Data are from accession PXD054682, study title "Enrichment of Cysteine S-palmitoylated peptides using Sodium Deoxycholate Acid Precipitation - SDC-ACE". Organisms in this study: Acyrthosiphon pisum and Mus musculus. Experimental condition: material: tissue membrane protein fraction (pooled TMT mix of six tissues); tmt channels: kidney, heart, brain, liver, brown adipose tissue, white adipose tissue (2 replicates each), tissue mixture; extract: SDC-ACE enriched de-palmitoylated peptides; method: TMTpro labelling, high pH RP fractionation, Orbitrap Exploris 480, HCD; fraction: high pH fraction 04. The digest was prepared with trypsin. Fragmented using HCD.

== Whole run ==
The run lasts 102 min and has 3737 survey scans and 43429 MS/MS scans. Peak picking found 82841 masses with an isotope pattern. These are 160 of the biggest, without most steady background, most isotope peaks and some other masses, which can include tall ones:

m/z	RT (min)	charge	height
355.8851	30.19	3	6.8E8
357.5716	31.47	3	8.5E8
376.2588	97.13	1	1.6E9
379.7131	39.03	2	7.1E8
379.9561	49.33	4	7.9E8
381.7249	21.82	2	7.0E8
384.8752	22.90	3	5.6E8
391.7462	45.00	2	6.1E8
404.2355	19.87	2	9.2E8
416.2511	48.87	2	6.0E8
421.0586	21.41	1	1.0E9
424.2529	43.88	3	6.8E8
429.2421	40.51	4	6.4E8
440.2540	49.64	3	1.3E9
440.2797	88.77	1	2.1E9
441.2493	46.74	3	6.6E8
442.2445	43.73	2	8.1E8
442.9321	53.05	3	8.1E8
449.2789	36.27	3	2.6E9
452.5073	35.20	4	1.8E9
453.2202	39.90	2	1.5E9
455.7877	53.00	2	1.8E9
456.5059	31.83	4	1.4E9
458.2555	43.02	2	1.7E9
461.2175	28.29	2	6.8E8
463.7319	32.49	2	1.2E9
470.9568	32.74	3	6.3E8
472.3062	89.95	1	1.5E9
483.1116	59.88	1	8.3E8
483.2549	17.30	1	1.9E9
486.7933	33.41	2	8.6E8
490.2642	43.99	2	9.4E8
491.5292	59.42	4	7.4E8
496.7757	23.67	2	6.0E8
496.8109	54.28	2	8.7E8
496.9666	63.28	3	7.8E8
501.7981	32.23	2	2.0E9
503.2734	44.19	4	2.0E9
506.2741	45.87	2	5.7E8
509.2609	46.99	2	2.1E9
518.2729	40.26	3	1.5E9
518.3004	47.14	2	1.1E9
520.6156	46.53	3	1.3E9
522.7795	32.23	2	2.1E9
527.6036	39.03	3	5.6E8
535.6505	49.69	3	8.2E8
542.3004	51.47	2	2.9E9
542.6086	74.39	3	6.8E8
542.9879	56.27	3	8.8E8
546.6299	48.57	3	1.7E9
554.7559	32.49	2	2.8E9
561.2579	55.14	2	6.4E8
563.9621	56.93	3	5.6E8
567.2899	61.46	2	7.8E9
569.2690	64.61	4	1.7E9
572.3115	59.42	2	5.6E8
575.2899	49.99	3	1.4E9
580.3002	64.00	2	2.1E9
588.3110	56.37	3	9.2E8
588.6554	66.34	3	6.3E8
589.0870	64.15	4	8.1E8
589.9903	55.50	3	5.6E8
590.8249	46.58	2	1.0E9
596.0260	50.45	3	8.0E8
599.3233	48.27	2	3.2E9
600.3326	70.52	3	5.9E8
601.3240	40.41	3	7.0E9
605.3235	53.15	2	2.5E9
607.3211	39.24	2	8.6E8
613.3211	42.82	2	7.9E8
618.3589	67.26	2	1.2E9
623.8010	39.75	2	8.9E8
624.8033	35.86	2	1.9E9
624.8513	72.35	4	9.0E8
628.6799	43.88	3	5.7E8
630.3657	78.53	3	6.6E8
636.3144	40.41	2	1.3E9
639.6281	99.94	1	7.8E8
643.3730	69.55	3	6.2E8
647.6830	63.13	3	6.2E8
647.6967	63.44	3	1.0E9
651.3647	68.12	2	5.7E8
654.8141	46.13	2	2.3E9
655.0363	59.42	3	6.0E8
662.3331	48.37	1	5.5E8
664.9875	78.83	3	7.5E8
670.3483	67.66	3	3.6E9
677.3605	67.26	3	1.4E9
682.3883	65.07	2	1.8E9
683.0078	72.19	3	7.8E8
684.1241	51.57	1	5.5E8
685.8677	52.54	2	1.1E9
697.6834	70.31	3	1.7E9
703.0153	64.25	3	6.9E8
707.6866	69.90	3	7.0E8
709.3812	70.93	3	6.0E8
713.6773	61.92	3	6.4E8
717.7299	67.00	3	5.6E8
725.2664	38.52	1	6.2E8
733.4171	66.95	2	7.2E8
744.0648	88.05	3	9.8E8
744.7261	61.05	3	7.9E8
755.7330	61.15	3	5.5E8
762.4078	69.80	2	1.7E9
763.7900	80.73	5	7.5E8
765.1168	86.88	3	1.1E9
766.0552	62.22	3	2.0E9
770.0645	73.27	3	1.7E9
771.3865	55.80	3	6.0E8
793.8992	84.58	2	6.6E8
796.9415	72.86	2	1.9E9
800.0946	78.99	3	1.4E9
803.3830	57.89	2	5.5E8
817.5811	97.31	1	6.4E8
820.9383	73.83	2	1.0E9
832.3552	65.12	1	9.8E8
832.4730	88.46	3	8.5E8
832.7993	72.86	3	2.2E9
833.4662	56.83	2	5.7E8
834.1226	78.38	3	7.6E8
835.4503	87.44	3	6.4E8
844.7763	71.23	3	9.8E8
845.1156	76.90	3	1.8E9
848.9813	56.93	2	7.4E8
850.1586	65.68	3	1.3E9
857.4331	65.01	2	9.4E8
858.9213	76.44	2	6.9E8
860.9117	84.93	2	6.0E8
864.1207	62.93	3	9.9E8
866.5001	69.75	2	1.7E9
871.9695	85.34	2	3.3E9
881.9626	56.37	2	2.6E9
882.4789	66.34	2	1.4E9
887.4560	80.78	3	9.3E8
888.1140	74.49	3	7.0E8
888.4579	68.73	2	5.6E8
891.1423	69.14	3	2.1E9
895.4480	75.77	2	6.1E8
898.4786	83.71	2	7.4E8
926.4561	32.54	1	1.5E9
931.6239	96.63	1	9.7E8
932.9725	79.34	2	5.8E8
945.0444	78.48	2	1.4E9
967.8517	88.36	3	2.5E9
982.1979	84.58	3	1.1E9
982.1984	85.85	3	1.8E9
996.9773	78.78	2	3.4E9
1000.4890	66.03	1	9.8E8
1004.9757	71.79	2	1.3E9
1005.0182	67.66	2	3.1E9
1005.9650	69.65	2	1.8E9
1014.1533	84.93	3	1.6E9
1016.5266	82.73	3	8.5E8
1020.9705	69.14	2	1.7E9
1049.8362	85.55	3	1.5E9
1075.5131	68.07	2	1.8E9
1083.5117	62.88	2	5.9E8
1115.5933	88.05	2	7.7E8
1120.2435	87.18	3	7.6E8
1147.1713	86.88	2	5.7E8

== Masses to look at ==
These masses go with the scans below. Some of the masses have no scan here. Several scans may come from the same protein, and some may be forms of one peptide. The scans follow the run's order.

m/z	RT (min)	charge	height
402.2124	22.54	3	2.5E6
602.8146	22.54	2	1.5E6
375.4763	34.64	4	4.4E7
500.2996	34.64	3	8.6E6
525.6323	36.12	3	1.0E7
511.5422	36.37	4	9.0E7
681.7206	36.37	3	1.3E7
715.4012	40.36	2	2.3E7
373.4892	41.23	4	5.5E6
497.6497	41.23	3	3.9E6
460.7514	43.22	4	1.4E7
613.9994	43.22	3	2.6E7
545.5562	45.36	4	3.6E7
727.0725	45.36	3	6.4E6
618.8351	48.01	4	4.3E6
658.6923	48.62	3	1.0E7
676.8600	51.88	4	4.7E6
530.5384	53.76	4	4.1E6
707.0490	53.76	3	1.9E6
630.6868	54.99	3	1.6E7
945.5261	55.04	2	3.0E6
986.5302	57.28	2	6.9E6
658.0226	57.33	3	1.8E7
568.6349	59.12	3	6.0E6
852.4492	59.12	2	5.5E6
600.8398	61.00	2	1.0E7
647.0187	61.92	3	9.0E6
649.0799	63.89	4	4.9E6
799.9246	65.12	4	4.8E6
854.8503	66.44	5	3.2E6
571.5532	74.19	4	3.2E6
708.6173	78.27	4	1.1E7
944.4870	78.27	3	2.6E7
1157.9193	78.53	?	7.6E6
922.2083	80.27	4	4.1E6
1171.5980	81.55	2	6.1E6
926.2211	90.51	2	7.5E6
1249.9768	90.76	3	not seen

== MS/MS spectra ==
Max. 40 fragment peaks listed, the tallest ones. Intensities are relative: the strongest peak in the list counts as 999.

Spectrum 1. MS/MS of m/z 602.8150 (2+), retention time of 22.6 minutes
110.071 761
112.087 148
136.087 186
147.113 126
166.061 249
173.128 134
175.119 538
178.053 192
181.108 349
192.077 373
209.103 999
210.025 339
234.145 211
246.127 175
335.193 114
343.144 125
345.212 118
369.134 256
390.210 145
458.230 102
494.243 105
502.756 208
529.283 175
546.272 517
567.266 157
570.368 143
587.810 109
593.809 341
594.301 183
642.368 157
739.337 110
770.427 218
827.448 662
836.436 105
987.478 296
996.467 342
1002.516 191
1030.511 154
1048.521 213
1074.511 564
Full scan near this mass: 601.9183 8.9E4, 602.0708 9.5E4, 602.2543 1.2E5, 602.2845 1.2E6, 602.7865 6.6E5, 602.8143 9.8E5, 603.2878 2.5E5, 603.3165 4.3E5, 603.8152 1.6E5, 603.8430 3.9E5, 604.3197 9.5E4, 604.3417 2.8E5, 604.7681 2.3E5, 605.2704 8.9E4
Peak assignments:
  175.12 y1
  390.21 y3
  502.76 y9²⁺
  546.27 y10²⁺
  1030.51 b10
  529.28 y4-NH3
  642.37 y5-NH3
  770.43 y7-NH3
  827.45 y8-NH3
  987.48 y9-NH3
  494.24 y9-NH3²⁺
  1074.51 y10-NH3
  343.14 b3-H2O
  173.13 a2
  1002.52 a10
  593.81 prec-H2O²⁺
  594.30 prec-NH3²⁺
  112.09 imm. R-NH3
ID: ISC(+57.02)GGAIRSQR, 90%

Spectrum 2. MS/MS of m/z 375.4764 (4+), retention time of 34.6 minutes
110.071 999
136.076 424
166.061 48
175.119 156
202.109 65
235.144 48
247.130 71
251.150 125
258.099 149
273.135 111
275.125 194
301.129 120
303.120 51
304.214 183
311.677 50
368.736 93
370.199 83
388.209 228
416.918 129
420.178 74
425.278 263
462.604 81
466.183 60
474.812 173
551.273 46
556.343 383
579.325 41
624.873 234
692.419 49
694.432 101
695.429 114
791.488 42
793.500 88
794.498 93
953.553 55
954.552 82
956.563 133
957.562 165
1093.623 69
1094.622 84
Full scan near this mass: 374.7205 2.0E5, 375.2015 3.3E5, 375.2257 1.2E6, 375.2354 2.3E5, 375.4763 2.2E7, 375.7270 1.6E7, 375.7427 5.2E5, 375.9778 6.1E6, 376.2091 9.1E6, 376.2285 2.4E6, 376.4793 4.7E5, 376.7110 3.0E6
Peak assignments:
  175.12 y1
  304.21 y2²⁺
  368.74 y3²⁺
  425.28 y4²⁺
  474.81 y5²⁺
  556.34 y6²⁺
  624.87 y7²⁺
  416.92 y7³⁺
  462.60 y8³⁺
  251.15 b2
  388.21 b3
  551.27 b4
  370.20 b3-H2O
  247.13 internal-HH-CO
  273.14 internal-HY-CO
  275.13 internal-HH
  301.13 internal-HY
  110.07 imm. H
  136.08 imm. Y
ID: IHHYVIEK(+304.21)R, 99%

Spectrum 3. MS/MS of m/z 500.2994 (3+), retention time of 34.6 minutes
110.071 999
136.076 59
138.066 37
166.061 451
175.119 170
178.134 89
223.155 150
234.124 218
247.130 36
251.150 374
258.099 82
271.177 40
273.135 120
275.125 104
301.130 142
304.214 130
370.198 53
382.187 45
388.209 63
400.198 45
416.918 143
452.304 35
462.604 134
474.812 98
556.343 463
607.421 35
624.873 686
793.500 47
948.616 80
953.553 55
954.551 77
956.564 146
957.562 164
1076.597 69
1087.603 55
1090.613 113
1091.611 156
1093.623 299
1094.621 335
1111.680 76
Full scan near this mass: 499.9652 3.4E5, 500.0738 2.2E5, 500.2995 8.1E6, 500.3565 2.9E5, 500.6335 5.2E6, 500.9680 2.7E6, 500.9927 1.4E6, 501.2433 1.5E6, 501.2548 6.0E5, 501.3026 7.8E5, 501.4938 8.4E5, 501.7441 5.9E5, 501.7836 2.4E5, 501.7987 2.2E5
Same neutral mass as scan 2, at another charge and at about the same time. Recurring here: scan 2's b3, y1, y2²⁺, y5²⁺, y6²⁺, y7²⁺, y7³⁺ and y8³⁺.
Peak assignments:
  175.12 y1
  607.42 y2
  304.21 y2²⁺
  948.62 y5
  474.81 y5²⁺
  1111.68 y6
  556.34 y6²⁺
  624.87 y7²⁺
  416.92 y7³⁺
  462.60 y8³⁺
  251.15 b2
  388.21 b3
  370.20 b3-H2O
  223.16 a2
  247.13 internal-HH-CO
  273.14 internal-HY-CO
  275.13 internal-HH
  301.13 internal-HY
  400.20 internal-HYV
  110.07 imm. H
  136.08 imm. Y
ID: IHHYVIEK(+304.21)R, 98%

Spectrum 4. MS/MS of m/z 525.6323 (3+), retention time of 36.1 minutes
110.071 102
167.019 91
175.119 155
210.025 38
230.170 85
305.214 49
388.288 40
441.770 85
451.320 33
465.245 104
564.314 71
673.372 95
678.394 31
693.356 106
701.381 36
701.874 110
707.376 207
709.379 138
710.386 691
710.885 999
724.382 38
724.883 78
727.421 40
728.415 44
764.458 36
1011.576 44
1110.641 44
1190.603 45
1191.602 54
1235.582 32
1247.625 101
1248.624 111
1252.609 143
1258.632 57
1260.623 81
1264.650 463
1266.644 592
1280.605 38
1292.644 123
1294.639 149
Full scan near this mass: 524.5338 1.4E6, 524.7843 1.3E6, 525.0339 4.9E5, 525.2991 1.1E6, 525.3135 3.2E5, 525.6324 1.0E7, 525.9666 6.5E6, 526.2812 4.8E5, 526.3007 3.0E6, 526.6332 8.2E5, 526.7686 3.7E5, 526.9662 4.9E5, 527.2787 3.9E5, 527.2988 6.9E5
Peak assignments:
  175.12 y1
  441.77 y5²⁺
  1011.58 y6
  1110.64 y7
  465.25 b1
  564.31 b2
  693.36 b3
  764.46 y4-NH3
  305.21 intact tag
ID: (+304.21)-C(+57.02)VETSSK(+304.21)R, 90%

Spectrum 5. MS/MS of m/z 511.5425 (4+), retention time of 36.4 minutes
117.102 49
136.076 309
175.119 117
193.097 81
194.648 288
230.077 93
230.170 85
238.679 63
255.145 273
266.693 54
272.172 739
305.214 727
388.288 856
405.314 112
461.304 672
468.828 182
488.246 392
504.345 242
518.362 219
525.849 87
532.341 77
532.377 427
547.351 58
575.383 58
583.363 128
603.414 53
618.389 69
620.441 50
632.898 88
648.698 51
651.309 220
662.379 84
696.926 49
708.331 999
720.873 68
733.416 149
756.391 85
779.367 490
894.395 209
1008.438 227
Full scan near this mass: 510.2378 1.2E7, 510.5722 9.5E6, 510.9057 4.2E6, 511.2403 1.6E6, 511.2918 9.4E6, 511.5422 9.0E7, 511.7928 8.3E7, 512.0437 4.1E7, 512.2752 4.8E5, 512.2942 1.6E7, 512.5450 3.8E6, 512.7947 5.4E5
Peak assignments:
  175.12 y1
  272.17 y2
  488.25 y4
  651.31 y5
  708.33 y6
  779.37 y7
  894.40 y8
  1008.44 y9
  720.87 y10²⁺
  756.39 y11²⁺
  648.70 y12³⁺
  532.38 b2
  266.69 b2²⁺
  603.41 b3
  518.36 b4²⁺
  575.38 b5²⁺
  632.90 b6²⁺
  696.93 b8²⁺
  255.15 y2-NH3
  230.08 internal-ND
  504.35 internal-K(+304.21)A
  547.35 internal-K(+304.21)N
  618.39 internal-AK(+304.21)N
  662.38 internal-K(+304.21)ND
  733.42 internal-AK(+304.21)ND
  136.08 imm. Y
  305.21 intact tag
ID: VK(+304.21)AK(+304.21)NDAGYSEPR, 99%

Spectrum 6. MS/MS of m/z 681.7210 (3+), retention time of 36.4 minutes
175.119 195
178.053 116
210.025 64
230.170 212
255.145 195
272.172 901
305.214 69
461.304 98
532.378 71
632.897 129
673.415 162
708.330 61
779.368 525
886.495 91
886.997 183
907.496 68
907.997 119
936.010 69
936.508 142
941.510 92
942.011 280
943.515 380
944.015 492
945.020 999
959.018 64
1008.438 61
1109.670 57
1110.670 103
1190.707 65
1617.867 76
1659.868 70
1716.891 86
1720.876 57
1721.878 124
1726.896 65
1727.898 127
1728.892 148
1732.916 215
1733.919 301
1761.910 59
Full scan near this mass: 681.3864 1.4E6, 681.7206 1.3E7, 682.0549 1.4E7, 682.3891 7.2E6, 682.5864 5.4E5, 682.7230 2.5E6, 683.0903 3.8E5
The same neutral mass as scan 5, at another charge and at about the same time. The peaks in common include scan 5's b2, b6²⁺, y1, y2, y6, y7 and y9.
Peak assignments:
  175.12 y1
  272.17 y2
  708.33 y6
  779.37 y7
  1008.44 y9
  532.38 b2
  632.90 b6²⁺
  886.50 b11²⁺
  255.15 y2-NH3
  305.21 intact tag
  887.00 b11²⁺+i
ID: VK(+304.21)AK(+304.21)NDAGYSEPR, 99%

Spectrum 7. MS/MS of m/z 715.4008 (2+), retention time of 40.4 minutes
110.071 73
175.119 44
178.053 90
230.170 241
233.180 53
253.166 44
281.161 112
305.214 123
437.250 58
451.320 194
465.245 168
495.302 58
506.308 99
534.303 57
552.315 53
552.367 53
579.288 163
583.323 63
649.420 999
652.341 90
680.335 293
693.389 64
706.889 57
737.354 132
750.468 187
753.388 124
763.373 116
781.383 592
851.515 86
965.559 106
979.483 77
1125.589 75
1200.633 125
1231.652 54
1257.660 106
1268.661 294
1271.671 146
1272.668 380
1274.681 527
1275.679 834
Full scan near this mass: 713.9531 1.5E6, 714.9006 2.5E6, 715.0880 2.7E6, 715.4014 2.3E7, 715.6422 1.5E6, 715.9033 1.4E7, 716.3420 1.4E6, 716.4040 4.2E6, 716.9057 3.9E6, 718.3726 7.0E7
Peak assignments:
  451.32 y1
  552.37 y2
  649.42 y3
  750.47 y4
  851.52 y5
  965.56 y6
  465.25 b1
  579.29 b2
  680.34 b3
  781.38 b4
  979.48 b6
  763.37 b4-H2O
  437.25 a1
  652.34 a3
  753.39 a4
  706.89 prec-NH3²⁺
  305.21 intact tag
ID: (+304.21)-C(+57.02)NTTPTK(+304.21), 99%

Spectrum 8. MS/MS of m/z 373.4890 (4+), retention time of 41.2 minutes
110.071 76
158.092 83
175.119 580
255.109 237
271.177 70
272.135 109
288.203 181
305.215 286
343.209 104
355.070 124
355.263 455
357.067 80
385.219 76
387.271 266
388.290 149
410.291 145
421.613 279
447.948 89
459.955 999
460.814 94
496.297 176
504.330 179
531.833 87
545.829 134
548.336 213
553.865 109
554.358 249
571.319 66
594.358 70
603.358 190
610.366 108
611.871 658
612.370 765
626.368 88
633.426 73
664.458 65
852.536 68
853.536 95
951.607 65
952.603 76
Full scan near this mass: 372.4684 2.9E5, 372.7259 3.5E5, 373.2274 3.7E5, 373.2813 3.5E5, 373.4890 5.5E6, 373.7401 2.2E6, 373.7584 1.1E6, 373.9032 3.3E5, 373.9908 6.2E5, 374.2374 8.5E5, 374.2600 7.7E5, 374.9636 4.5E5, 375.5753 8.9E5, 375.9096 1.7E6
Peak assignments:
  175.12 y1
  288.20 y2
  387.27 y3
  410.29 y4²⁺
  460.81 y5²⁺
  504.33 y6²⁺
  553.87 y7²⁺
  421.61 y8³⁺
  459.96 y9³⁺
  385.22 b3
  571.32 b5
  158.09 y1-NH3
  271.18 y2-NH3
  343.21 internal-RVS
  633.43 internal-TK(+304.21)V
  305.22 intact tag
ID: IDRVSTK(+304.21)VIR, 99%

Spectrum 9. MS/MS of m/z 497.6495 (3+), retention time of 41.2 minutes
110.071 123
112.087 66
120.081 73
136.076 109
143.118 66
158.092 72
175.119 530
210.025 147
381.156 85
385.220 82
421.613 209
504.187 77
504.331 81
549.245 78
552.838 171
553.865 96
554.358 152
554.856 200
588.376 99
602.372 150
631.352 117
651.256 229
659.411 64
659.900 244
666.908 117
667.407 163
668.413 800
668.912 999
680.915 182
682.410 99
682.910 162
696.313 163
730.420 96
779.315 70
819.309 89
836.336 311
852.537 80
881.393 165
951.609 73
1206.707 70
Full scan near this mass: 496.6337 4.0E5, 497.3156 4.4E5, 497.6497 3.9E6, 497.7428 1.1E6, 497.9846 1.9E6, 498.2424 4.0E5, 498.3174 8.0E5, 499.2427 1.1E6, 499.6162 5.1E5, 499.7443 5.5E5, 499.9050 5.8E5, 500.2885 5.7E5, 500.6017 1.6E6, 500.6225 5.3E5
The same neutral mass as scan 8, in a different charge state and at about the same time. Shared peaks include that scan's b3, y1, y6²⁺, y7²⁺ and y8³⁺.
Peak assignments:
  175.12 y1
  504.33 y6²⁺
  553.87 y7²⁺
  421.61 y8³⁺
  385.22 b3
  552.84 b7²⁺
  602.37 b8²⁺
  158.09 y1-NH3
  680.92 y9-NH3²⁺
  112.09 imm. R-NH3
ID: IDRVSTK(+304.21)VIR, 99%

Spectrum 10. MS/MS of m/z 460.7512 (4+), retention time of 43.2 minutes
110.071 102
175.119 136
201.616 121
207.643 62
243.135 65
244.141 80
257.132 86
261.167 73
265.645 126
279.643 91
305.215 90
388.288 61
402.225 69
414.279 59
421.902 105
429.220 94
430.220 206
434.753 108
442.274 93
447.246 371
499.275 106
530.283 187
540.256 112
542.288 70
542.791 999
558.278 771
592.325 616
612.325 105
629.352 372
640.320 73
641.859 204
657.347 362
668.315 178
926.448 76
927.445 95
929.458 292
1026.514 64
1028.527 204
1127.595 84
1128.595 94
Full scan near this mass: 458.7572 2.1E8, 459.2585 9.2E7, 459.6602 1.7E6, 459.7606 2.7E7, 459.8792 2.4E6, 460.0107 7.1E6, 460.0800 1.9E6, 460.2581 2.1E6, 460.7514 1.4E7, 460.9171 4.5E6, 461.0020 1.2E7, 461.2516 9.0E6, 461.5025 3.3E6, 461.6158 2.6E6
Peak assignments:
  175.12 y1
  434.75 y4²⁺
  499.28 y5²⁺
  542.79 y6²⁺
  592.33 y7²⁺
  641.86 y8²⁺
  244.14 b2
  430.22 b3
  558.28 b4
  279.64 b4²⁺
  657.35 b5
  640.32 b5-NH3
  402.23 a3
  530.28 a4
  629.35 a5
  305.22 intact tag
ID: RSWQVVSEK(+304.21)C(+57.02)TR, 99%

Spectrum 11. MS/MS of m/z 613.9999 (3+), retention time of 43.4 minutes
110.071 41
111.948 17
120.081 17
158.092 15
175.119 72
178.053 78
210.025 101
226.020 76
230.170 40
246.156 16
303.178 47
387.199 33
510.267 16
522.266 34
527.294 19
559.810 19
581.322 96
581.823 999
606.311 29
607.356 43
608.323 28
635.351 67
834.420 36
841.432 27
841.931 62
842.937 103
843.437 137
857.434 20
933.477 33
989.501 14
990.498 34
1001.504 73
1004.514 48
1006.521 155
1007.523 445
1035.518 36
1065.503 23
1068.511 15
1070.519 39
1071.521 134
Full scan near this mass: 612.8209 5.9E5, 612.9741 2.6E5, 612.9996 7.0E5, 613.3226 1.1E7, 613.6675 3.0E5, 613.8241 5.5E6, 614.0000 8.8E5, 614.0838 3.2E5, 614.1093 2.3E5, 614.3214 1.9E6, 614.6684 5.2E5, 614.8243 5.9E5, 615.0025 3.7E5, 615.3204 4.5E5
Peak assignments:
  175.12 y1
  843.44 b7
  158.09 y1-NH3
  608.32 prec-NH3³⁺
ID: RSWQVVSEK(+304.21)C(+57.02)TR, 50%; alternatively other, 50%

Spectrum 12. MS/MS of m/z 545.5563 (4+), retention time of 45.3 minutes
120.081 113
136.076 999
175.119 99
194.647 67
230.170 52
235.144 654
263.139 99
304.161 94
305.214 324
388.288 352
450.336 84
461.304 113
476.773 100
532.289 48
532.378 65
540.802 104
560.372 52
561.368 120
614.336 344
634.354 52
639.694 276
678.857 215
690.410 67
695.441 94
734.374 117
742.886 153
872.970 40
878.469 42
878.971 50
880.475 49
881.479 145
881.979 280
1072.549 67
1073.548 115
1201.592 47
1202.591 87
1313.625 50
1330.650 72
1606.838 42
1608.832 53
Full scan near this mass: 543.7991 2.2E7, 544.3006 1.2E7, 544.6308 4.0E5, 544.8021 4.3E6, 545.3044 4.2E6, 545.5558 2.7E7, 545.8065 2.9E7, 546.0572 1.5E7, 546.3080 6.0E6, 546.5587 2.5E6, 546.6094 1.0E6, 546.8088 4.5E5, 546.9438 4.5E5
Peak assignments:
  175.12 y1
  304.16 y2
  540.80 y6²⁺
  678.86 y8²⁺
  742.89 y9²⁺
  639.69 y10³⁺
  263.14 b2
  695.44 b3
  476.77 b5²⁺
  614.34 b7²⁺
  532.29 y6-NH3²⁺
  734.37 y9-NH3²⁺
  235.14 a2
  532.38 internal-VK(+304.21)
  561.37 internal-K(+304.21)Q
  690.41 internal-K(+304.21)QE
  120.08 imm. F
  136.08 imm. Y
  305.21 intact tag
ID: YVK(+304.21)QEFQSK(+304.21)EER, 99%

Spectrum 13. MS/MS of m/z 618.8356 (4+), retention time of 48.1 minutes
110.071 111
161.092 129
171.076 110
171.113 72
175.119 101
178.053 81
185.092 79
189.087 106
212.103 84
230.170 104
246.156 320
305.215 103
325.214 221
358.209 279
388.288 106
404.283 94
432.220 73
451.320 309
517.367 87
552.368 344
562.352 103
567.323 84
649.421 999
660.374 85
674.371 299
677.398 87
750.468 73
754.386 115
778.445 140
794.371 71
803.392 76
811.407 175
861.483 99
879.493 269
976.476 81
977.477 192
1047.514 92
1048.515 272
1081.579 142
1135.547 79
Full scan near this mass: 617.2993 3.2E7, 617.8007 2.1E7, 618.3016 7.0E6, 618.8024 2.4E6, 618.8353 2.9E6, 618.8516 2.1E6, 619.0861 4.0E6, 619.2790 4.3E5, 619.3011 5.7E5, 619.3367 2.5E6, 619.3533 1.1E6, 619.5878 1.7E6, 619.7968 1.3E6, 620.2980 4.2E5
Relative to scan 7, the neutral mass is about 1042.53 Da heavier. The peaks in common include that scan's y1, y2, y3 and y4.
Peak assignments:
  451.32 y1
  552.37 y2
  649.42 y3
  325.21 y3²⁺
  750.47 y4
  674.37 b8²⁺
  754.39 b9²⁺
  811.41 b10²⁺
  305.22 intact tag
ID: VDQREWTK(+304.21)C(+57.02)NTTPTK(+304.21), 99%

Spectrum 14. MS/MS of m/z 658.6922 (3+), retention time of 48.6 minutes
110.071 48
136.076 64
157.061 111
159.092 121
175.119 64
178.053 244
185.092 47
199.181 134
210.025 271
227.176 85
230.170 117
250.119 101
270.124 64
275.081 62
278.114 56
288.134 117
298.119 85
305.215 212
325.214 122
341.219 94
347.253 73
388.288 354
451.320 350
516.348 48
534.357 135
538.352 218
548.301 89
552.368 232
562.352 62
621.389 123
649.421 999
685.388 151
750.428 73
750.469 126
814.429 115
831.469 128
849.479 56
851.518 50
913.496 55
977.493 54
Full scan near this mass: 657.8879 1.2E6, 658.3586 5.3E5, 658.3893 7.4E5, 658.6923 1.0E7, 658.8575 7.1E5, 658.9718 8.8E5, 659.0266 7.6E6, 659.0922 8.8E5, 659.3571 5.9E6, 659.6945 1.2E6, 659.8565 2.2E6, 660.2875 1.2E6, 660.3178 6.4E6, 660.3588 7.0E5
Compared with scan 13, the neutral mass is about 498.26 Da lighter. The peaks in common include scan 13's y1, y2, y3, y3²⁺ and y4.
Peak assignments:
  451.32 y1
  552.37 y2
  649.42 y3
  325.21 y3²⁺
  750.47 y4
  851.52 y5
  849.48 b4
  534.36 y2-H2O
  298.12 b2-H2O
  831.47 b4-H2O
  288.13 a2
  275.08 internal-C(+57.02)N
  159.09 imm. W
  305.22 intact tag
ID: EWTK(+304.21)C(+57.02)NTTPTK(+304.21), 99%

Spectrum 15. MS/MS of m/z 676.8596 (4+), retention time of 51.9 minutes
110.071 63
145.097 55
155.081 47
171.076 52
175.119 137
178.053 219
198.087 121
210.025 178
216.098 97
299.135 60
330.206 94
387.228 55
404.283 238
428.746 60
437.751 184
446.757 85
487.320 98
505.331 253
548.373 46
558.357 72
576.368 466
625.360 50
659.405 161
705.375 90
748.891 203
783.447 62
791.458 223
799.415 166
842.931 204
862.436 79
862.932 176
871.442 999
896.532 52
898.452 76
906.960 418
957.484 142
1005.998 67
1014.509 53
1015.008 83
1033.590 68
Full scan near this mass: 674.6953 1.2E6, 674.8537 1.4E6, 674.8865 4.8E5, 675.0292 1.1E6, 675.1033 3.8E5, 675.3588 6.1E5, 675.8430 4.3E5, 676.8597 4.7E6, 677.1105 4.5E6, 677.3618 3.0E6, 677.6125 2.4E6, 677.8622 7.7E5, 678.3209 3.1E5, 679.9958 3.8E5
Peak assignments:
  175.12 y1
  625.36 y10²⁺
  705.38 y11²⁺
  748.89 y12²⁺
  799.42 y13²⁺
  842.93 y14²⁺
  871.44 y15²⁺
  906.96 y16²⁺
  957.48 y17²⁺
  1014.51 y18²⁺
  404.28 b1
  505.33 b2
  576.37 b3
  791.46 b5
  783.45 y6-NH3
  896.53 y7-NH3
  1033.59 y8-NH3
  862.44 y15-H2O²⁺
  862.93 y15-NH3²⁺
  898.45 y16-NH3²⁺
  1006.00 y18-NH3²⁺
  487.32 b2-H2O
  558.36 b3-H2O
  659.41 b4-H2O
  548.37 a3
  198.09 internal-TN-H2O
  216.10 internal-TN
  110.07 imm. H
  1015.01 y18²⁺+i
ID: (+304.21)-VTATNTAGSTSC(+57.02)QAHLQVERLR, 99%

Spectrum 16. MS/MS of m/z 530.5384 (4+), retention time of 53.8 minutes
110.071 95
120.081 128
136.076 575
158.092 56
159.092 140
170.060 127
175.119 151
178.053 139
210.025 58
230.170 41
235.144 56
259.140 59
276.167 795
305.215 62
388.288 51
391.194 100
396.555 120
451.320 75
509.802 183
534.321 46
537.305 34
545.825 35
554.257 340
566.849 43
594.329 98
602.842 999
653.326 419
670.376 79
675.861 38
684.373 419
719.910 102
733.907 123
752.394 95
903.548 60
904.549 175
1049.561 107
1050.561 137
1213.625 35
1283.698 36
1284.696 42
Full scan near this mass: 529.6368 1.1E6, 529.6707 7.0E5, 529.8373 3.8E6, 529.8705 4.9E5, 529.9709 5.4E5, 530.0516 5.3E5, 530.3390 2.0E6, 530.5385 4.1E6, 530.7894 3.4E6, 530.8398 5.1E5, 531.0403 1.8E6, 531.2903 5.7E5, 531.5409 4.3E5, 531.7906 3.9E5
Peak assignments:
  175.12 y1
  276.17 y2
  391.19 y3
  554.26 y4
  653.33 y5
  752.39 y6
  602.84 b7²⁺
  684.37 b8²⁺
  733.91 b9²⁺
  158.09 y1-NH3
  259.14 y2-NH3
  594.33 b7-NH3²⁺
  675.86 b8-NH3²⁺
  136.08 imm. Y
  159.09 imm. W
  305.22 intact tag
ID: WTRVNK(+304.21)DYVVYDTR, 99%

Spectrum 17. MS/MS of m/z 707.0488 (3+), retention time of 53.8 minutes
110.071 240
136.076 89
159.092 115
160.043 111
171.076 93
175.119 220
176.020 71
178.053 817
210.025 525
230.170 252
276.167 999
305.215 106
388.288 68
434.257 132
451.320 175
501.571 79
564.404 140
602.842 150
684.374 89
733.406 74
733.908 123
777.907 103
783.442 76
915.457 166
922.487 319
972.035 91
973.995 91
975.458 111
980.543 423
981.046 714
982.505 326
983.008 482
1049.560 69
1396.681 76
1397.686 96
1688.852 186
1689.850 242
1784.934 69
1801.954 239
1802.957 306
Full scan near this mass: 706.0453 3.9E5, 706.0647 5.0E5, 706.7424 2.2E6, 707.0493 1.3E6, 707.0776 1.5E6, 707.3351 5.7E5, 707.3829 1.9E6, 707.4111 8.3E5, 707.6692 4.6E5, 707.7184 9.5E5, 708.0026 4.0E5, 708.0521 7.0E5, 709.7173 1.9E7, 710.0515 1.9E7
Same neutral mass as scan 16, in a different charge state and at about the same time. The peaks in common include scan 16's b7²⁺, b8²⁺, b9²⁺, y1 and y2.
Peak assignments:
  175.12 y1
  276.17 y2
  915.46 y7
  602.84 b7²⁺
  684.37 b8²⁺
  733.91 b9²⁺
  783.44 b10²⁺
  922.49 b12²⁺
  136.08 imm. Y
  159.09 imm. W
  305.22 intact tag
ID: WTRVNK(+304.21)DYVVYDTR, 90%

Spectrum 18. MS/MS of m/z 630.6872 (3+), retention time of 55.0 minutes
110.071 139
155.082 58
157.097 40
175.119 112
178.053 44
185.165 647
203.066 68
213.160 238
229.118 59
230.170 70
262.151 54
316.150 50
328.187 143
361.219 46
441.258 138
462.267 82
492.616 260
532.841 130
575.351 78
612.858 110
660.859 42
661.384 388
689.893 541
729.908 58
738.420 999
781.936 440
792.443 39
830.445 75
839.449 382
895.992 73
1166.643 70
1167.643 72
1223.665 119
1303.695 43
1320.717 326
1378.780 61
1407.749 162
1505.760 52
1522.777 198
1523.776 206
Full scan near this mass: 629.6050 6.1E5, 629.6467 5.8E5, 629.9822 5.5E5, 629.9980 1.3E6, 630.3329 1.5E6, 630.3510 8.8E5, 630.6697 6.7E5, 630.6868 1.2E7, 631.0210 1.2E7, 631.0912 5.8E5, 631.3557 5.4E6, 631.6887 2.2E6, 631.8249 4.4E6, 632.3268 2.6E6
Peak assignments:
  175.12 y1
  262.15 y2
  361.22 y3
  462.27 y4
  575.35 y5
  532.84 y7²⁺
  612.86 y8²⁺
  661.38 y9²⁺
  1378.78 y10
  689.89 y10²⁺
  738.42 y11²⁺
  781.94 y12²⁺
  839.45 y13²⁺
  895.99 y14²⁺
  213.16 b2
  328.19 b3
  729.91 y11-NH3²⁺
  830.45 y13-H2O²⁺
  185.17 a2
  155.08 internal-PG
  203.07 internal-DS
  229.12 internal-LD
  316.15 internal-LDS
ID: VLDSPGPC(+57.02)GK(+304.21)LTVSR, 99%

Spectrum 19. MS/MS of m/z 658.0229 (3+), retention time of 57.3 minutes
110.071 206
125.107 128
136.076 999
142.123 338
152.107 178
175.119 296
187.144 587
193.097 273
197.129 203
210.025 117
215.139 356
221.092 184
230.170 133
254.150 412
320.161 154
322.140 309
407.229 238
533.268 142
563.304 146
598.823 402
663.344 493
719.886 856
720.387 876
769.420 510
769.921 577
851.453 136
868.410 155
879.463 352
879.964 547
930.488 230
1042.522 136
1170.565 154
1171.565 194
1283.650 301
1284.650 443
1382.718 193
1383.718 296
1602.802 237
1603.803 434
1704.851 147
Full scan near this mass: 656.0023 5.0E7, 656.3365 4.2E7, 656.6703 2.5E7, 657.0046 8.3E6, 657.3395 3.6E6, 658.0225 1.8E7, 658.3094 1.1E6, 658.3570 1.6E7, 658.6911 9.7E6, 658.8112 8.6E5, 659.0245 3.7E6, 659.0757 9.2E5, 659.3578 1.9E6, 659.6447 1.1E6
Peak assignments:
  175.12 y1
  533.27 y5
  563.30 y7²⁺
  598.82 y8²⁺
  663.34 y9²⁺
  719.89 y10²⁺
  769.42 y11²⁺
  879.46 y13²⁺
  215.14 b2
  197.13 b2-H2O
  254.15 b3-H2O
  187.14 a2
  193.10 internal-GY-CO
  221.09 internal-GY
  320.16 internal-GYV
  322.14 internal-TGY
  136.08 imm. Y
  720.39 y10²⁺+i
  769.92 y11²⁺+i
  879.96 y13²⁺+i
ID: LTGYVLEAC(+57.02)K(+304.21)AGTER, 99%

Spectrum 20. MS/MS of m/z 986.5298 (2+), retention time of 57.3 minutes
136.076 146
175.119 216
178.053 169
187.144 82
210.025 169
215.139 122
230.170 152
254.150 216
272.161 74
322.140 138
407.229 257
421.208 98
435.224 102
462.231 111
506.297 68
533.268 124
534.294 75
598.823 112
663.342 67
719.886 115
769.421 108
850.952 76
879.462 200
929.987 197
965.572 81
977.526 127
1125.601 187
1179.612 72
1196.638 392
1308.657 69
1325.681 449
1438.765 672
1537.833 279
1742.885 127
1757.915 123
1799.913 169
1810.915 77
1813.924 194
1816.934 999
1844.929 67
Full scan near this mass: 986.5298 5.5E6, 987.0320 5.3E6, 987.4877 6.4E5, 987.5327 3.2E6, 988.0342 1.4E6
The same neutral mass as scan 19, in a different charge state and at about the same time. The peaks in common include scan 19's b2, y1, y5, y8²⁺, y9²⁺, y10²⁺, y11²⁺ and y13²⁺.
Peak assignments:
  175.12 y1
  462.23 y4
  533.27 y5
  965.57 y6
  1125.60 y7
  1196.64 y8
  598.82 y8²⁺
  1325.68 y9
  663.34 y9²⁺
  1438.77 y10
  719.89 y10²⁺
  1537.83 y11
  769.42 y11²⁺
  850.95 y12²⁺
  1757.92 y13
  879.46 y13²⁺
  929.99 y14²⁺
  215.14 b2
  272.16 b3
  435.22 b4
  534.29 b5
  1179.61 y8-NH3
  1308.66 y9-NH3
  254.15 b3-H2O
  187.14 a2
  407.23 a4
  506.30 a5
  977.53 prec-H2O²⁺
  322.14 internal-TGY
  421.21 internal-TGYV
  136.08 imm. Y
ID: LTGYVLEAC(+57.02)K(+304.21)AGTER, 99%

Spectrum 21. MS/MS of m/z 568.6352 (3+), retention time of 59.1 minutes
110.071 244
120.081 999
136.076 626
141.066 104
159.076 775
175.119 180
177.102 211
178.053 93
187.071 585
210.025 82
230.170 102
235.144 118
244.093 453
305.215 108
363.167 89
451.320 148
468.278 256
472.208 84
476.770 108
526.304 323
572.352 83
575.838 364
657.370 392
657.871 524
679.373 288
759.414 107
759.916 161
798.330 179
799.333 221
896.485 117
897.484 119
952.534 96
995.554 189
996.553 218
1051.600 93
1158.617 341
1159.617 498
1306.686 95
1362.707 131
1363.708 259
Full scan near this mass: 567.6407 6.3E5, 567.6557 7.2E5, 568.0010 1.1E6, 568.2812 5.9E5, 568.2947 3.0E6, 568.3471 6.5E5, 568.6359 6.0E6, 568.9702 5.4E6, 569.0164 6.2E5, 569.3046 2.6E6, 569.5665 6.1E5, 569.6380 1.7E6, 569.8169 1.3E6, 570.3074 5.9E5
Peak assignments:
  175.12 y1
  952.53 y5
  476.77 y5²⁺
  1051.60 y6
  526.30 y6²⁺
  575.84 y7²⁺
  657.37 y8²⁺
  759.41 y10²⁺
  187.07 b2
  244.09 b3
  159.08 a2
  120.08 imm. F
  136.08 imm. Y
  305.22 intact tag
  657.87 y8²⁺+i
  759.92 y10²⁺+i
ID: DAGFYVVC(+57.02)AK(+304.21)NR, 99%

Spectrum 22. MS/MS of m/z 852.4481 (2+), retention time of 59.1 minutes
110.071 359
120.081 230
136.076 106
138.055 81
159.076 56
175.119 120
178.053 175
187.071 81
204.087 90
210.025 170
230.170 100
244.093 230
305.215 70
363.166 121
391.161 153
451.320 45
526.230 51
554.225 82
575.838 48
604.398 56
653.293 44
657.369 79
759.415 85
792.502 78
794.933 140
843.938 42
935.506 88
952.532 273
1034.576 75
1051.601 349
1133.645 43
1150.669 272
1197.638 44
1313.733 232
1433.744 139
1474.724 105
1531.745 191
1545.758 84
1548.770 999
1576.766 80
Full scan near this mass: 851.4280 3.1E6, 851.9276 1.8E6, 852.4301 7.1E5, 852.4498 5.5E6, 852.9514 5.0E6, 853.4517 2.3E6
Same neutral mass as scan 21, at another charge and at about the same time. The peaks in common include scan 21's b2, b3, y1, y5, y6, y7²⁺, y8²⁺ and y10²⁺.
Peak assignments:
  175.12 y1
  792.50 y4
  952.53 y5
  1051.60 y6
  1150.67 y7
  575.84 y7²⁺
  1313.73 y8
  657.37 y8²⁺
  759.42 y10²⁺
  794.93 y11²⁺
  187.07 b2
  244.09 b3
  391.16 b4
  554.23 b5
  653.29 b6
  935.51 y5-NH3
  1034.58 y6-NH3
  1133.65 y7-NH3
  159.08 a2
  363.17 a4
  526.23 a5
  843.94 prec-NH3²⁺
  120.08 imm. F
  136.08 imm. Y
  305.22 intact tag
ID: DAGFYVVC(+57.02)AK(+304.21)NR, 99%

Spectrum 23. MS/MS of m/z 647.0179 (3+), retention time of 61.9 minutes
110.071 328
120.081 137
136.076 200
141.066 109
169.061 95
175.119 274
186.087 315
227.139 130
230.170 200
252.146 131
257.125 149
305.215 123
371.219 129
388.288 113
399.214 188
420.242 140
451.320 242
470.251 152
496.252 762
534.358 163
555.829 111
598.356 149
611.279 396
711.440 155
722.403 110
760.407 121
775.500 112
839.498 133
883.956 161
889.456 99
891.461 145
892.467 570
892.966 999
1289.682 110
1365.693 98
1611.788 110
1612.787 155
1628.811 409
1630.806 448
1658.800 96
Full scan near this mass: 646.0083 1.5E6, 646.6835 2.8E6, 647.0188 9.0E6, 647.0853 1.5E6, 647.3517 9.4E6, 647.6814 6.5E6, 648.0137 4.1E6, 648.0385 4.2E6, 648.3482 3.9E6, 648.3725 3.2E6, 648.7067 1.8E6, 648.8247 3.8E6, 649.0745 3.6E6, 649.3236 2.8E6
Peak assignments:
  175.12 y1
  496.25 y4
  611.28 y5
  760.41 y10²⁺
  420.24 b1
  722.40 b7²⁺
  120.08 imm. F
  136.08 imm. Y
  305.22 intact tag
ID: (+304.21)-DITK(+304.21)FDDGTYR, 90%

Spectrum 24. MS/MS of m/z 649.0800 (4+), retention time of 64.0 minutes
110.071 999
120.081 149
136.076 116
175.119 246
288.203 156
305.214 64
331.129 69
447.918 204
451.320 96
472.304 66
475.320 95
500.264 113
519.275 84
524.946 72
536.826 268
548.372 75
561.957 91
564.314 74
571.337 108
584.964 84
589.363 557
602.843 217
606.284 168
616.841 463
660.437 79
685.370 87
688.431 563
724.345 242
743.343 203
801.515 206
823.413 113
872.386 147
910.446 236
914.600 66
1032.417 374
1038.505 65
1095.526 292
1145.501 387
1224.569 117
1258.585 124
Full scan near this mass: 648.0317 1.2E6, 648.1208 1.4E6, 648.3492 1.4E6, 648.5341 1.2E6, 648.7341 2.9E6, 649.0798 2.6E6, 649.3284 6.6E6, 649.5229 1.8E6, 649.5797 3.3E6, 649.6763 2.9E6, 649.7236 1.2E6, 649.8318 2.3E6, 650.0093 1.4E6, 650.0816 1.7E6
Peak assignments:
  175.12 y1
  288.20 y2
  564.31 y4
  724.35 y5
  823.41 y6
  910.45 y7
  1038.51 y8
  1095.53 y9
  1224.57 y10
  472.30 b6²⁺
  536.83 b7²⁺
  616.84 b8²⁺
  685.37 b9²⁺
  500.26 b10³⁺
  519.28 b11³⁺
  561.96 b12³⁺
  110.07 imm. H
  120.08 imm. F
  305.21 intact tag
ID: (+304.21)-RLLANAEC(+57.02)HEGQSVC(+57.02)FEIR, 99%
Another precursor seems to contribute: (+304.21)-GINVILC(+57.02)EHSNTER (3+, m/z 649.34): b2 475.32, b3 589.36, y5 606.28, b4 688.43, y6 743.34, b5 801.52, y7 872.39, b6 914.60, y8 1032.42, y9 1145.50, y10 1258.59

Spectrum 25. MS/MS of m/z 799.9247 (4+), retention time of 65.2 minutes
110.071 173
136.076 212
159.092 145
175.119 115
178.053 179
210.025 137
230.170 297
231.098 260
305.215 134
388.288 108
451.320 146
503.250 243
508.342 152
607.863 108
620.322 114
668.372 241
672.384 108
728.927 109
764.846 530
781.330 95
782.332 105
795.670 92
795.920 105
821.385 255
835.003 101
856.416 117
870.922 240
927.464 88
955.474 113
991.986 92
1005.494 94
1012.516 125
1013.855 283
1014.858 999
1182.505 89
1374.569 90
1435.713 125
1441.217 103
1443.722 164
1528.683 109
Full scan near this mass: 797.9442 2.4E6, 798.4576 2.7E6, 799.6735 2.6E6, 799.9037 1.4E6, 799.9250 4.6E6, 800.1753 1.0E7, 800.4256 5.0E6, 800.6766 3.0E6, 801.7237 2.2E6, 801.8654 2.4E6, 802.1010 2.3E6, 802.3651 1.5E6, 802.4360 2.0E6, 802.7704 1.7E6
Peak assignments:
  451.32 y1
  508.34 y2
  668.37 y3
  607.86 y5²⁺
  672.38 y6²⁺
  728.93 y7²⁺
  835.00 y9²⁺
  620.32 b3
  1005.49 b6
  503.25 b6²⁺
  1528.68 b11
  764.85 b11²⁺
  821.39 b12²⁺
  870.92 b13²⁺
  927.46 b14²⁺
  991.99 b15²⁺
  795.67 prec-NH3⁴⁺
  136.08 imm. Y
  305.22 intact tag
  795.92 prec-NH3⁴⁺+i
ID: (+304.21)-EADRNDSGTYDLVLENK(+304.21)C(+57.02)GK(+304.21), 99%

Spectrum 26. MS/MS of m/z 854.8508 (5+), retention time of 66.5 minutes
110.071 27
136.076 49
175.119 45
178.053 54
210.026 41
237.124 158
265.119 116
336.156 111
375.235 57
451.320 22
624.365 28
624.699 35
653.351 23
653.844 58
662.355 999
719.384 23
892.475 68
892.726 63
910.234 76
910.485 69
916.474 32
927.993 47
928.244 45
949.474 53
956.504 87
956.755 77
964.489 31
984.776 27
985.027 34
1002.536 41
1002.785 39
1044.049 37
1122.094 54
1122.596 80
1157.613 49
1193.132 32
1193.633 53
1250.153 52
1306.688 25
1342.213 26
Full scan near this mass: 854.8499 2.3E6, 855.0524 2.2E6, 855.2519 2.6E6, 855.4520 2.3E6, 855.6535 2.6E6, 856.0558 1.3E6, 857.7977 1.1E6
Peak assignments:
  175.12 y1
  375.24 y3
  916.47 y8
  662.36 y12²⁺
  265.12 b2
  336.16 b3
  653.35 y12-H2O²⁺
  653.84 y12-NH3²⁺
  237.12 a2
  136.08 imm. Y
ID: TYALNAAGVSK(+304.21)ASEASRPIMAQNPVDPPGRPEVTDVTR, 60%; alternatively other, 40%

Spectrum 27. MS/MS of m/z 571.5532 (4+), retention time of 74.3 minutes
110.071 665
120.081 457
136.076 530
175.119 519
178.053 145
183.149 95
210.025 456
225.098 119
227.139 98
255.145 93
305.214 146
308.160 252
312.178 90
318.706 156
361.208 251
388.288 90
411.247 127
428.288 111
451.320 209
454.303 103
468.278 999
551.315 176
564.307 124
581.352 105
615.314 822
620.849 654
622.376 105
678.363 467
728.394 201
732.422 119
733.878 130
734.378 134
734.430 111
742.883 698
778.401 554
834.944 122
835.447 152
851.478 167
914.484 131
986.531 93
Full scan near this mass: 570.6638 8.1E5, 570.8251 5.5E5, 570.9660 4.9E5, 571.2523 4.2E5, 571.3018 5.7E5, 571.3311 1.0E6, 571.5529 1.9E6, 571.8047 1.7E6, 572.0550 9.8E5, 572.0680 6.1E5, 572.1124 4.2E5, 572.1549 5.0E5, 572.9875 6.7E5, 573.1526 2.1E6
Peak assignments:
  175.12 y1
  312.18 y2
  411.25 y3
  581.35 y5
  914.48 y8
  564.31 y10²⁺
  620.85 y11²⁺
  678.36 y12²⁺
  742.88 y13²⁺
  834.94 y15²⁺
  468.28 b1
  615.31 b2
  728.39 b3
  733.88 y13-H2O²⁺
  734.38 y13-NH3²⁺
  551.32 b2-CH4SO
  110.07 imm. H
  120.08 imm. F
  136.08 imm. Y
  305.21 intact tag
  835.45 y15²⁺+i
ID: (+304.21)-YM(+15.99)IAEDLGRGEFGIVHR, 99%

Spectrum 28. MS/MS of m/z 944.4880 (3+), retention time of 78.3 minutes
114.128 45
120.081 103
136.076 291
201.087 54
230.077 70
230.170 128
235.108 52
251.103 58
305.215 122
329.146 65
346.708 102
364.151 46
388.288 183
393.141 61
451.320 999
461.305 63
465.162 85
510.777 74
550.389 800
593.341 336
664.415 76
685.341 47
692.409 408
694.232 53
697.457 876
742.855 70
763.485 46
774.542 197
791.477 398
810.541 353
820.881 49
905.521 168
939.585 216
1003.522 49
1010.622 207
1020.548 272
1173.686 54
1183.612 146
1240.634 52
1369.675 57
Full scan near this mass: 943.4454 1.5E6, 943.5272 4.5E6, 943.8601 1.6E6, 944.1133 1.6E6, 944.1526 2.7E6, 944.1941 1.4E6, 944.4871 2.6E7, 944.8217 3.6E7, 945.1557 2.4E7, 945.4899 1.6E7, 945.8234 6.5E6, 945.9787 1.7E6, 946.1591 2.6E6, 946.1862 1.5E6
Peak assignments:
  451.32 y1
  550.39 y2
  697.46 y3
  810.54 y4
  939.59 y5
  1010.62 y6
  1173.69 y7
  593.34 b2
  692.41 b3
  346.71 b3²⁺
  791.48 b4
  905.52 b5
  1020.55 b6
  510.78 b6²⁺
  1183.61 b7
  1240.63 b8
  1369.68 b9
  685.34 b9²⁺
  742.86 b10²⁺
  1003.52 b6-NH3
  820.88 b12-H2O²⁺
  664.42 a3
  763.49 a4
  201.09 internal-AE
  230.08 internal-ND
  235.11 internal-YA
  251.10 internal-SY
  329.15 internal-VND
  364.15 internal-YAE
  393.14 internal-NDY
  465.16 internal-DYGE
  120.08 imm. F
  136.08 imm. Y
  305.22 intact tag
ID: C(+57.02)K(+304.21)VVNDYGEDSSYAELFVK(+304.21), 99%

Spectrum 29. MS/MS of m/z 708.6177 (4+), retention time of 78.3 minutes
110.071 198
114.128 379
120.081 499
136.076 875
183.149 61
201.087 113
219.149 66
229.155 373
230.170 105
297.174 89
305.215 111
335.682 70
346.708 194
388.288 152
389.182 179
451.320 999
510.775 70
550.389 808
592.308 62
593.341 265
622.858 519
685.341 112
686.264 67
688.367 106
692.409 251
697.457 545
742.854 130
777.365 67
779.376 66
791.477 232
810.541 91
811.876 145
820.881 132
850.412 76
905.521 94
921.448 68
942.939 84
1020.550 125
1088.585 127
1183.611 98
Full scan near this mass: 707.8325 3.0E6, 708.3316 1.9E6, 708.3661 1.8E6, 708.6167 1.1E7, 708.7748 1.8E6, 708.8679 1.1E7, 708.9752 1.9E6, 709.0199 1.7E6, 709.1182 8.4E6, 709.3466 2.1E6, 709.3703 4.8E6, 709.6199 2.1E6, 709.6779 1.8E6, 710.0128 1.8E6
The same neutral mass as scan 28, at another charge and at about the same time. Recurring here: scan 28's b6²⁺, b7, b9²⁺, b10²⁺, y1, y2, y3 and y4.
Peak assignments:
  451.32 y1
  550.39 y2
  697.46 y3
  810.54 y4
  593.34 b2
  297.17 b2²⁺
  692.41 b3
  346.71 b3²⁺
  791.48 b4
  905.52 b5
  1020.55 b6
  510.78 b6²⁺
  1183.61 b7
  592.31 b7²⁺
  685.34 b9²⁺
  742.85 b10²⁺
  777.37 b11-H2O²⁺
  820.88 b12-H2O²⁺
  201.09 internal-AE
  120.08 imm. F
  136.08 imm. Y
  305.22 intact tag
ID: C(+57.02)K(+304.21)VVNDYGEDSSYAELFVK(+304.21), 99%

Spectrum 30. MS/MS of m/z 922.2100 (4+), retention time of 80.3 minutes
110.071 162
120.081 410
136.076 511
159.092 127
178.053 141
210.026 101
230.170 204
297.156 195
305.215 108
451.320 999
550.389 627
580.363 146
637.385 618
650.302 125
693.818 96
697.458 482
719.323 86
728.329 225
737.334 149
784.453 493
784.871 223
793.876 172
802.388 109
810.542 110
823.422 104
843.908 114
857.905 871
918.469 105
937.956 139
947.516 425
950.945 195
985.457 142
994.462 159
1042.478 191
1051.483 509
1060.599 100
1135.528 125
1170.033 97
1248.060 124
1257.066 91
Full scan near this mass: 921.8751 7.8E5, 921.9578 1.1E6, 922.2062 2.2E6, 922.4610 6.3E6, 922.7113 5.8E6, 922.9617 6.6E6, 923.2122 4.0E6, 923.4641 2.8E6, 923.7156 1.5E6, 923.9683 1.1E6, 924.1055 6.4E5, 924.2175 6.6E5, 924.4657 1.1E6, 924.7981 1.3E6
Against scan 28, the neutral mass is about 854.37 Da heavier. Recurring here: that scan's y1, y2, y3 and y4. Shifted by that mass, divided by the ion's charge: scan 28's b6²⁺ to 937.96 (b13²⁺ here), b10²⁺ to 1170.03 (b17²⁺ here).
Peak assignments:
  451.32 y1
  550.39 y2
  697.46 y3
  810.54 y4
  823.42 b11²⁺
  937.96 b13²⁺
  1170.03 b17²⁺
  1257.07 b19²⁺
  1248.06 b19-H2O²⁺
  120.08 imm. F
  136.08 imm. Y
  305.22 intact tag
ID: FDDGTYRC(+57.02)K(+304.21)VVNDYGEDSSYAELFVK(+304.21), 90%

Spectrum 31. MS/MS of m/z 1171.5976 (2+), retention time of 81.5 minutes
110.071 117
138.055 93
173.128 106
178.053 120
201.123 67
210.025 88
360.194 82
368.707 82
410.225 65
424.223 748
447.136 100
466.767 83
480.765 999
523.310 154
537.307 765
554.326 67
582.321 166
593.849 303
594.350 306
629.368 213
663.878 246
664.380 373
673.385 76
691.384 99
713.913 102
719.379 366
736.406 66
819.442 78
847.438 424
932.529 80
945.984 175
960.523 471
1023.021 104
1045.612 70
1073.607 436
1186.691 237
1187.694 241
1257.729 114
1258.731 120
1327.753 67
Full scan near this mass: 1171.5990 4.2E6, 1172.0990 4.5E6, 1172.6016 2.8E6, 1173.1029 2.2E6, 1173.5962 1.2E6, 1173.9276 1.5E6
Peak assignments:
  582.32 b3
  719.38 b4
  847.44 b5
  960.52 b6
  1073.61 b7
  1186.69 b8
  1257.73 b9
  629.37 b9²⁺
  663.88 b10-H2O²⁺
  554.33 a3
  691.38 a4
  819.44 a5
  932.53 a6
  1045.61 a7
  173.13 internal-VT-CO
  201.12 internal-VT
  447.14 internal-TDDD
  110.07 imm. H
  664.38 b10-H2O²⁺+i
  1187.69 b8+i
  1258.73 b9+i
ID: (+304.21)-GGYHQLIIASVTDDDATVY, 90%

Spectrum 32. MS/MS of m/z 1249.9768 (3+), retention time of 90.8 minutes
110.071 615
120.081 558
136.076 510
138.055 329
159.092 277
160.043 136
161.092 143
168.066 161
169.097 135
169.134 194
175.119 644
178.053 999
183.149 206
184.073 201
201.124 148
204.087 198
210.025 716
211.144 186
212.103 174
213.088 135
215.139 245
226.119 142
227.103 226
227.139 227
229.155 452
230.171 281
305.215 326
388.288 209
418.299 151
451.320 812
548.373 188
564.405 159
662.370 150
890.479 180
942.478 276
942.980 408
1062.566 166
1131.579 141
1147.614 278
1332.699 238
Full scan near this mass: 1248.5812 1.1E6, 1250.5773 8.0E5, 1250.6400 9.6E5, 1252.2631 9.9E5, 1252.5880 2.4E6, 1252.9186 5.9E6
Peak assignments:
  175.12 y1
  1147.61 y10
  1332.70 y13
  942.48 y18²⁺
  418.30 b1
  662.37 b3
  890.48 b5
  1062.57 b7
  1131.58 b8-H2O
  226.12 internal-GAP
  136.08 imm. Y
  159.09 imm. W
  305.22 intact tag
  942.98 y18²⁺+i
ID: (+304.21)-IDEIDATSVTISWEPPELDGGAPLSGYVVEQR, 90%

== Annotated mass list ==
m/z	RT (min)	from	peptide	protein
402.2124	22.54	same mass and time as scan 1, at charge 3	ISC(+57.02)GGAIRSQR	Ttn
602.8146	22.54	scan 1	ISC(+57.02)GGAIRSQR	Ttn
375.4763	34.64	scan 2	IHHYVIEK(+304.21)R	Ttn
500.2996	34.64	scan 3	IHHYVIEK(+304.21)R	Ttn
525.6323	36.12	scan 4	(+304.21)-C(+57.02)VETSSK(+304.21)R	Ttn
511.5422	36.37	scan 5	VK(+304.21)AK(+304.21)NDAGYSEPR	Ttn
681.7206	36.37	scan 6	VK(+304.21)AK(+304.21)NDAGYSEPR	Ttn
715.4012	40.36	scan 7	(+304.21)-C(+57.02)NTTPTK(+304.21)	Ttn
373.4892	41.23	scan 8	IDRVSTK(+304.21)VIR	Ttn
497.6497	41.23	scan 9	IDRVSTK(+304.21)VIR	Ttn
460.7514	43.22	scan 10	RSWQVVSEK(+304.21)C(+57.02)TR	Ttn
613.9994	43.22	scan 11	RSWQVVSEK(+304.21)C(+57.02)TR (uncertain)	Ttn, if the peptide is right
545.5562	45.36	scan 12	YVK(+304.21)QEFQSK(+304.21)EER	Ttn
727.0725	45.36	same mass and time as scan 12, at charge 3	YVK(+304.21)QEFQSK(+304.21)EER	Ttn
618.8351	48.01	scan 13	VDQREWTK(+304.21)C(+57.02)NTTPTK(+304.21)	Ttn
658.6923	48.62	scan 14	EWTK(+304.21)C(+57.02)NTTPTK(+304.21)	Ttn
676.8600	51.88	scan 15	(+304.21)-VTATNTAGSTSC(+57.02)QAHLQVERLR	Ttn
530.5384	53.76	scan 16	WTRVNK(+304.21)DYVVYDTR	Ttn
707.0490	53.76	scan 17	WTRVNK(+304.21)DYVVYDTR	Ttn
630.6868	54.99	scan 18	VLDSPGPC(+57.02)GK(+304.21)LTVSR	Ttn
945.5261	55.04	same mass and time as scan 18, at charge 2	VLDSPGPC(+57.02)GK(+304.21)LTVSR	Ttn
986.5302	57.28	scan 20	LTGYVLEAC(+57.02)K(+304.21)AGTER	Ttn
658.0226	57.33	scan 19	LTGYVLEAC(+57.02)K(+304.21)AGTER	Ttn
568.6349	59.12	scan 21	DAGFYVVC(+57.02)AK(+304.21)NR	Ttn
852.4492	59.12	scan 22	DAGFYVVC(+57.02)AK(+304.21)NR	Ttn
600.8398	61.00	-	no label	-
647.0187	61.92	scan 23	(+304.21)-DITK(+304.21)FDDGTYR	Ttn
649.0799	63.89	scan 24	(+304.21)-RLLANAEC(+57.02)HEGQSVC(+57.02)FEIR	Ttn
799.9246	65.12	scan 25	(+304.21)-EADRNDSGTYDLVLENK(+304.21)C(+57.02)GK(+304.21)	Ttn
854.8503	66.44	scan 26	TYALNAAGVSK(+304.21)ASEASRPIMAQNPVDPPGRPEVTDVTR (uncertain)	Ttn, if the peptide is right
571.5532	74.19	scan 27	(+304.21)-YM(+15.99)IAEDLGRGEFGIVHR	Ttn
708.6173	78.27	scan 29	C(+57.02)K(+304.21)VVNDYGEDSSYAELFVK(+304.21)	Ttn
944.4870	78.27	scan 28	C(+57.02)K(+304.21)VVNDYGEDSSYAELFVK(+304.21)	Ttn
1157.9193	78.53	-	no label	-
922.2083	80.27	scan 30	FDDGTYRC(+57.02)K(+304.21)VVNDYGEDSSYAELFVK(+304.21)	Ttn
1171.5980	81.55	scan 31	(+304.21)-GGYHQLIIASVTDDDATVY	Ttn
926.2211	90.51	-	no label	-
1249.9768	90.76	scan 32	(+304.21)-IDEIDATSVTISWEPPELDGGAPLSGYVVEQR	Ttn

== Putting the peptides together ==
- Scans 1, 2, 3, 4, 5, 6, 7, 8, 9, 10, 12, 13, 14, 15, 16, 17, 18, 19, 20, 21, 22, 23, 24, 25, 27, 28, 29, 30, 31 and 32: 23 peptides of Titin (Ttn, A2ASS6). These scans cover residues 30269-30277, 30282-30293, 30407-30419, 30926-30940, 31075-31088, 31455-31469, 31630-31661, 31863-31877, 31985-32004, 32771-32789, 32884-32895, 33040-33064, 33298-33307, 33332-33342, 33419-33448, 33587-33605 and 33656-33689 of its 35213 residues. Scans 11 and 26 may belong here too.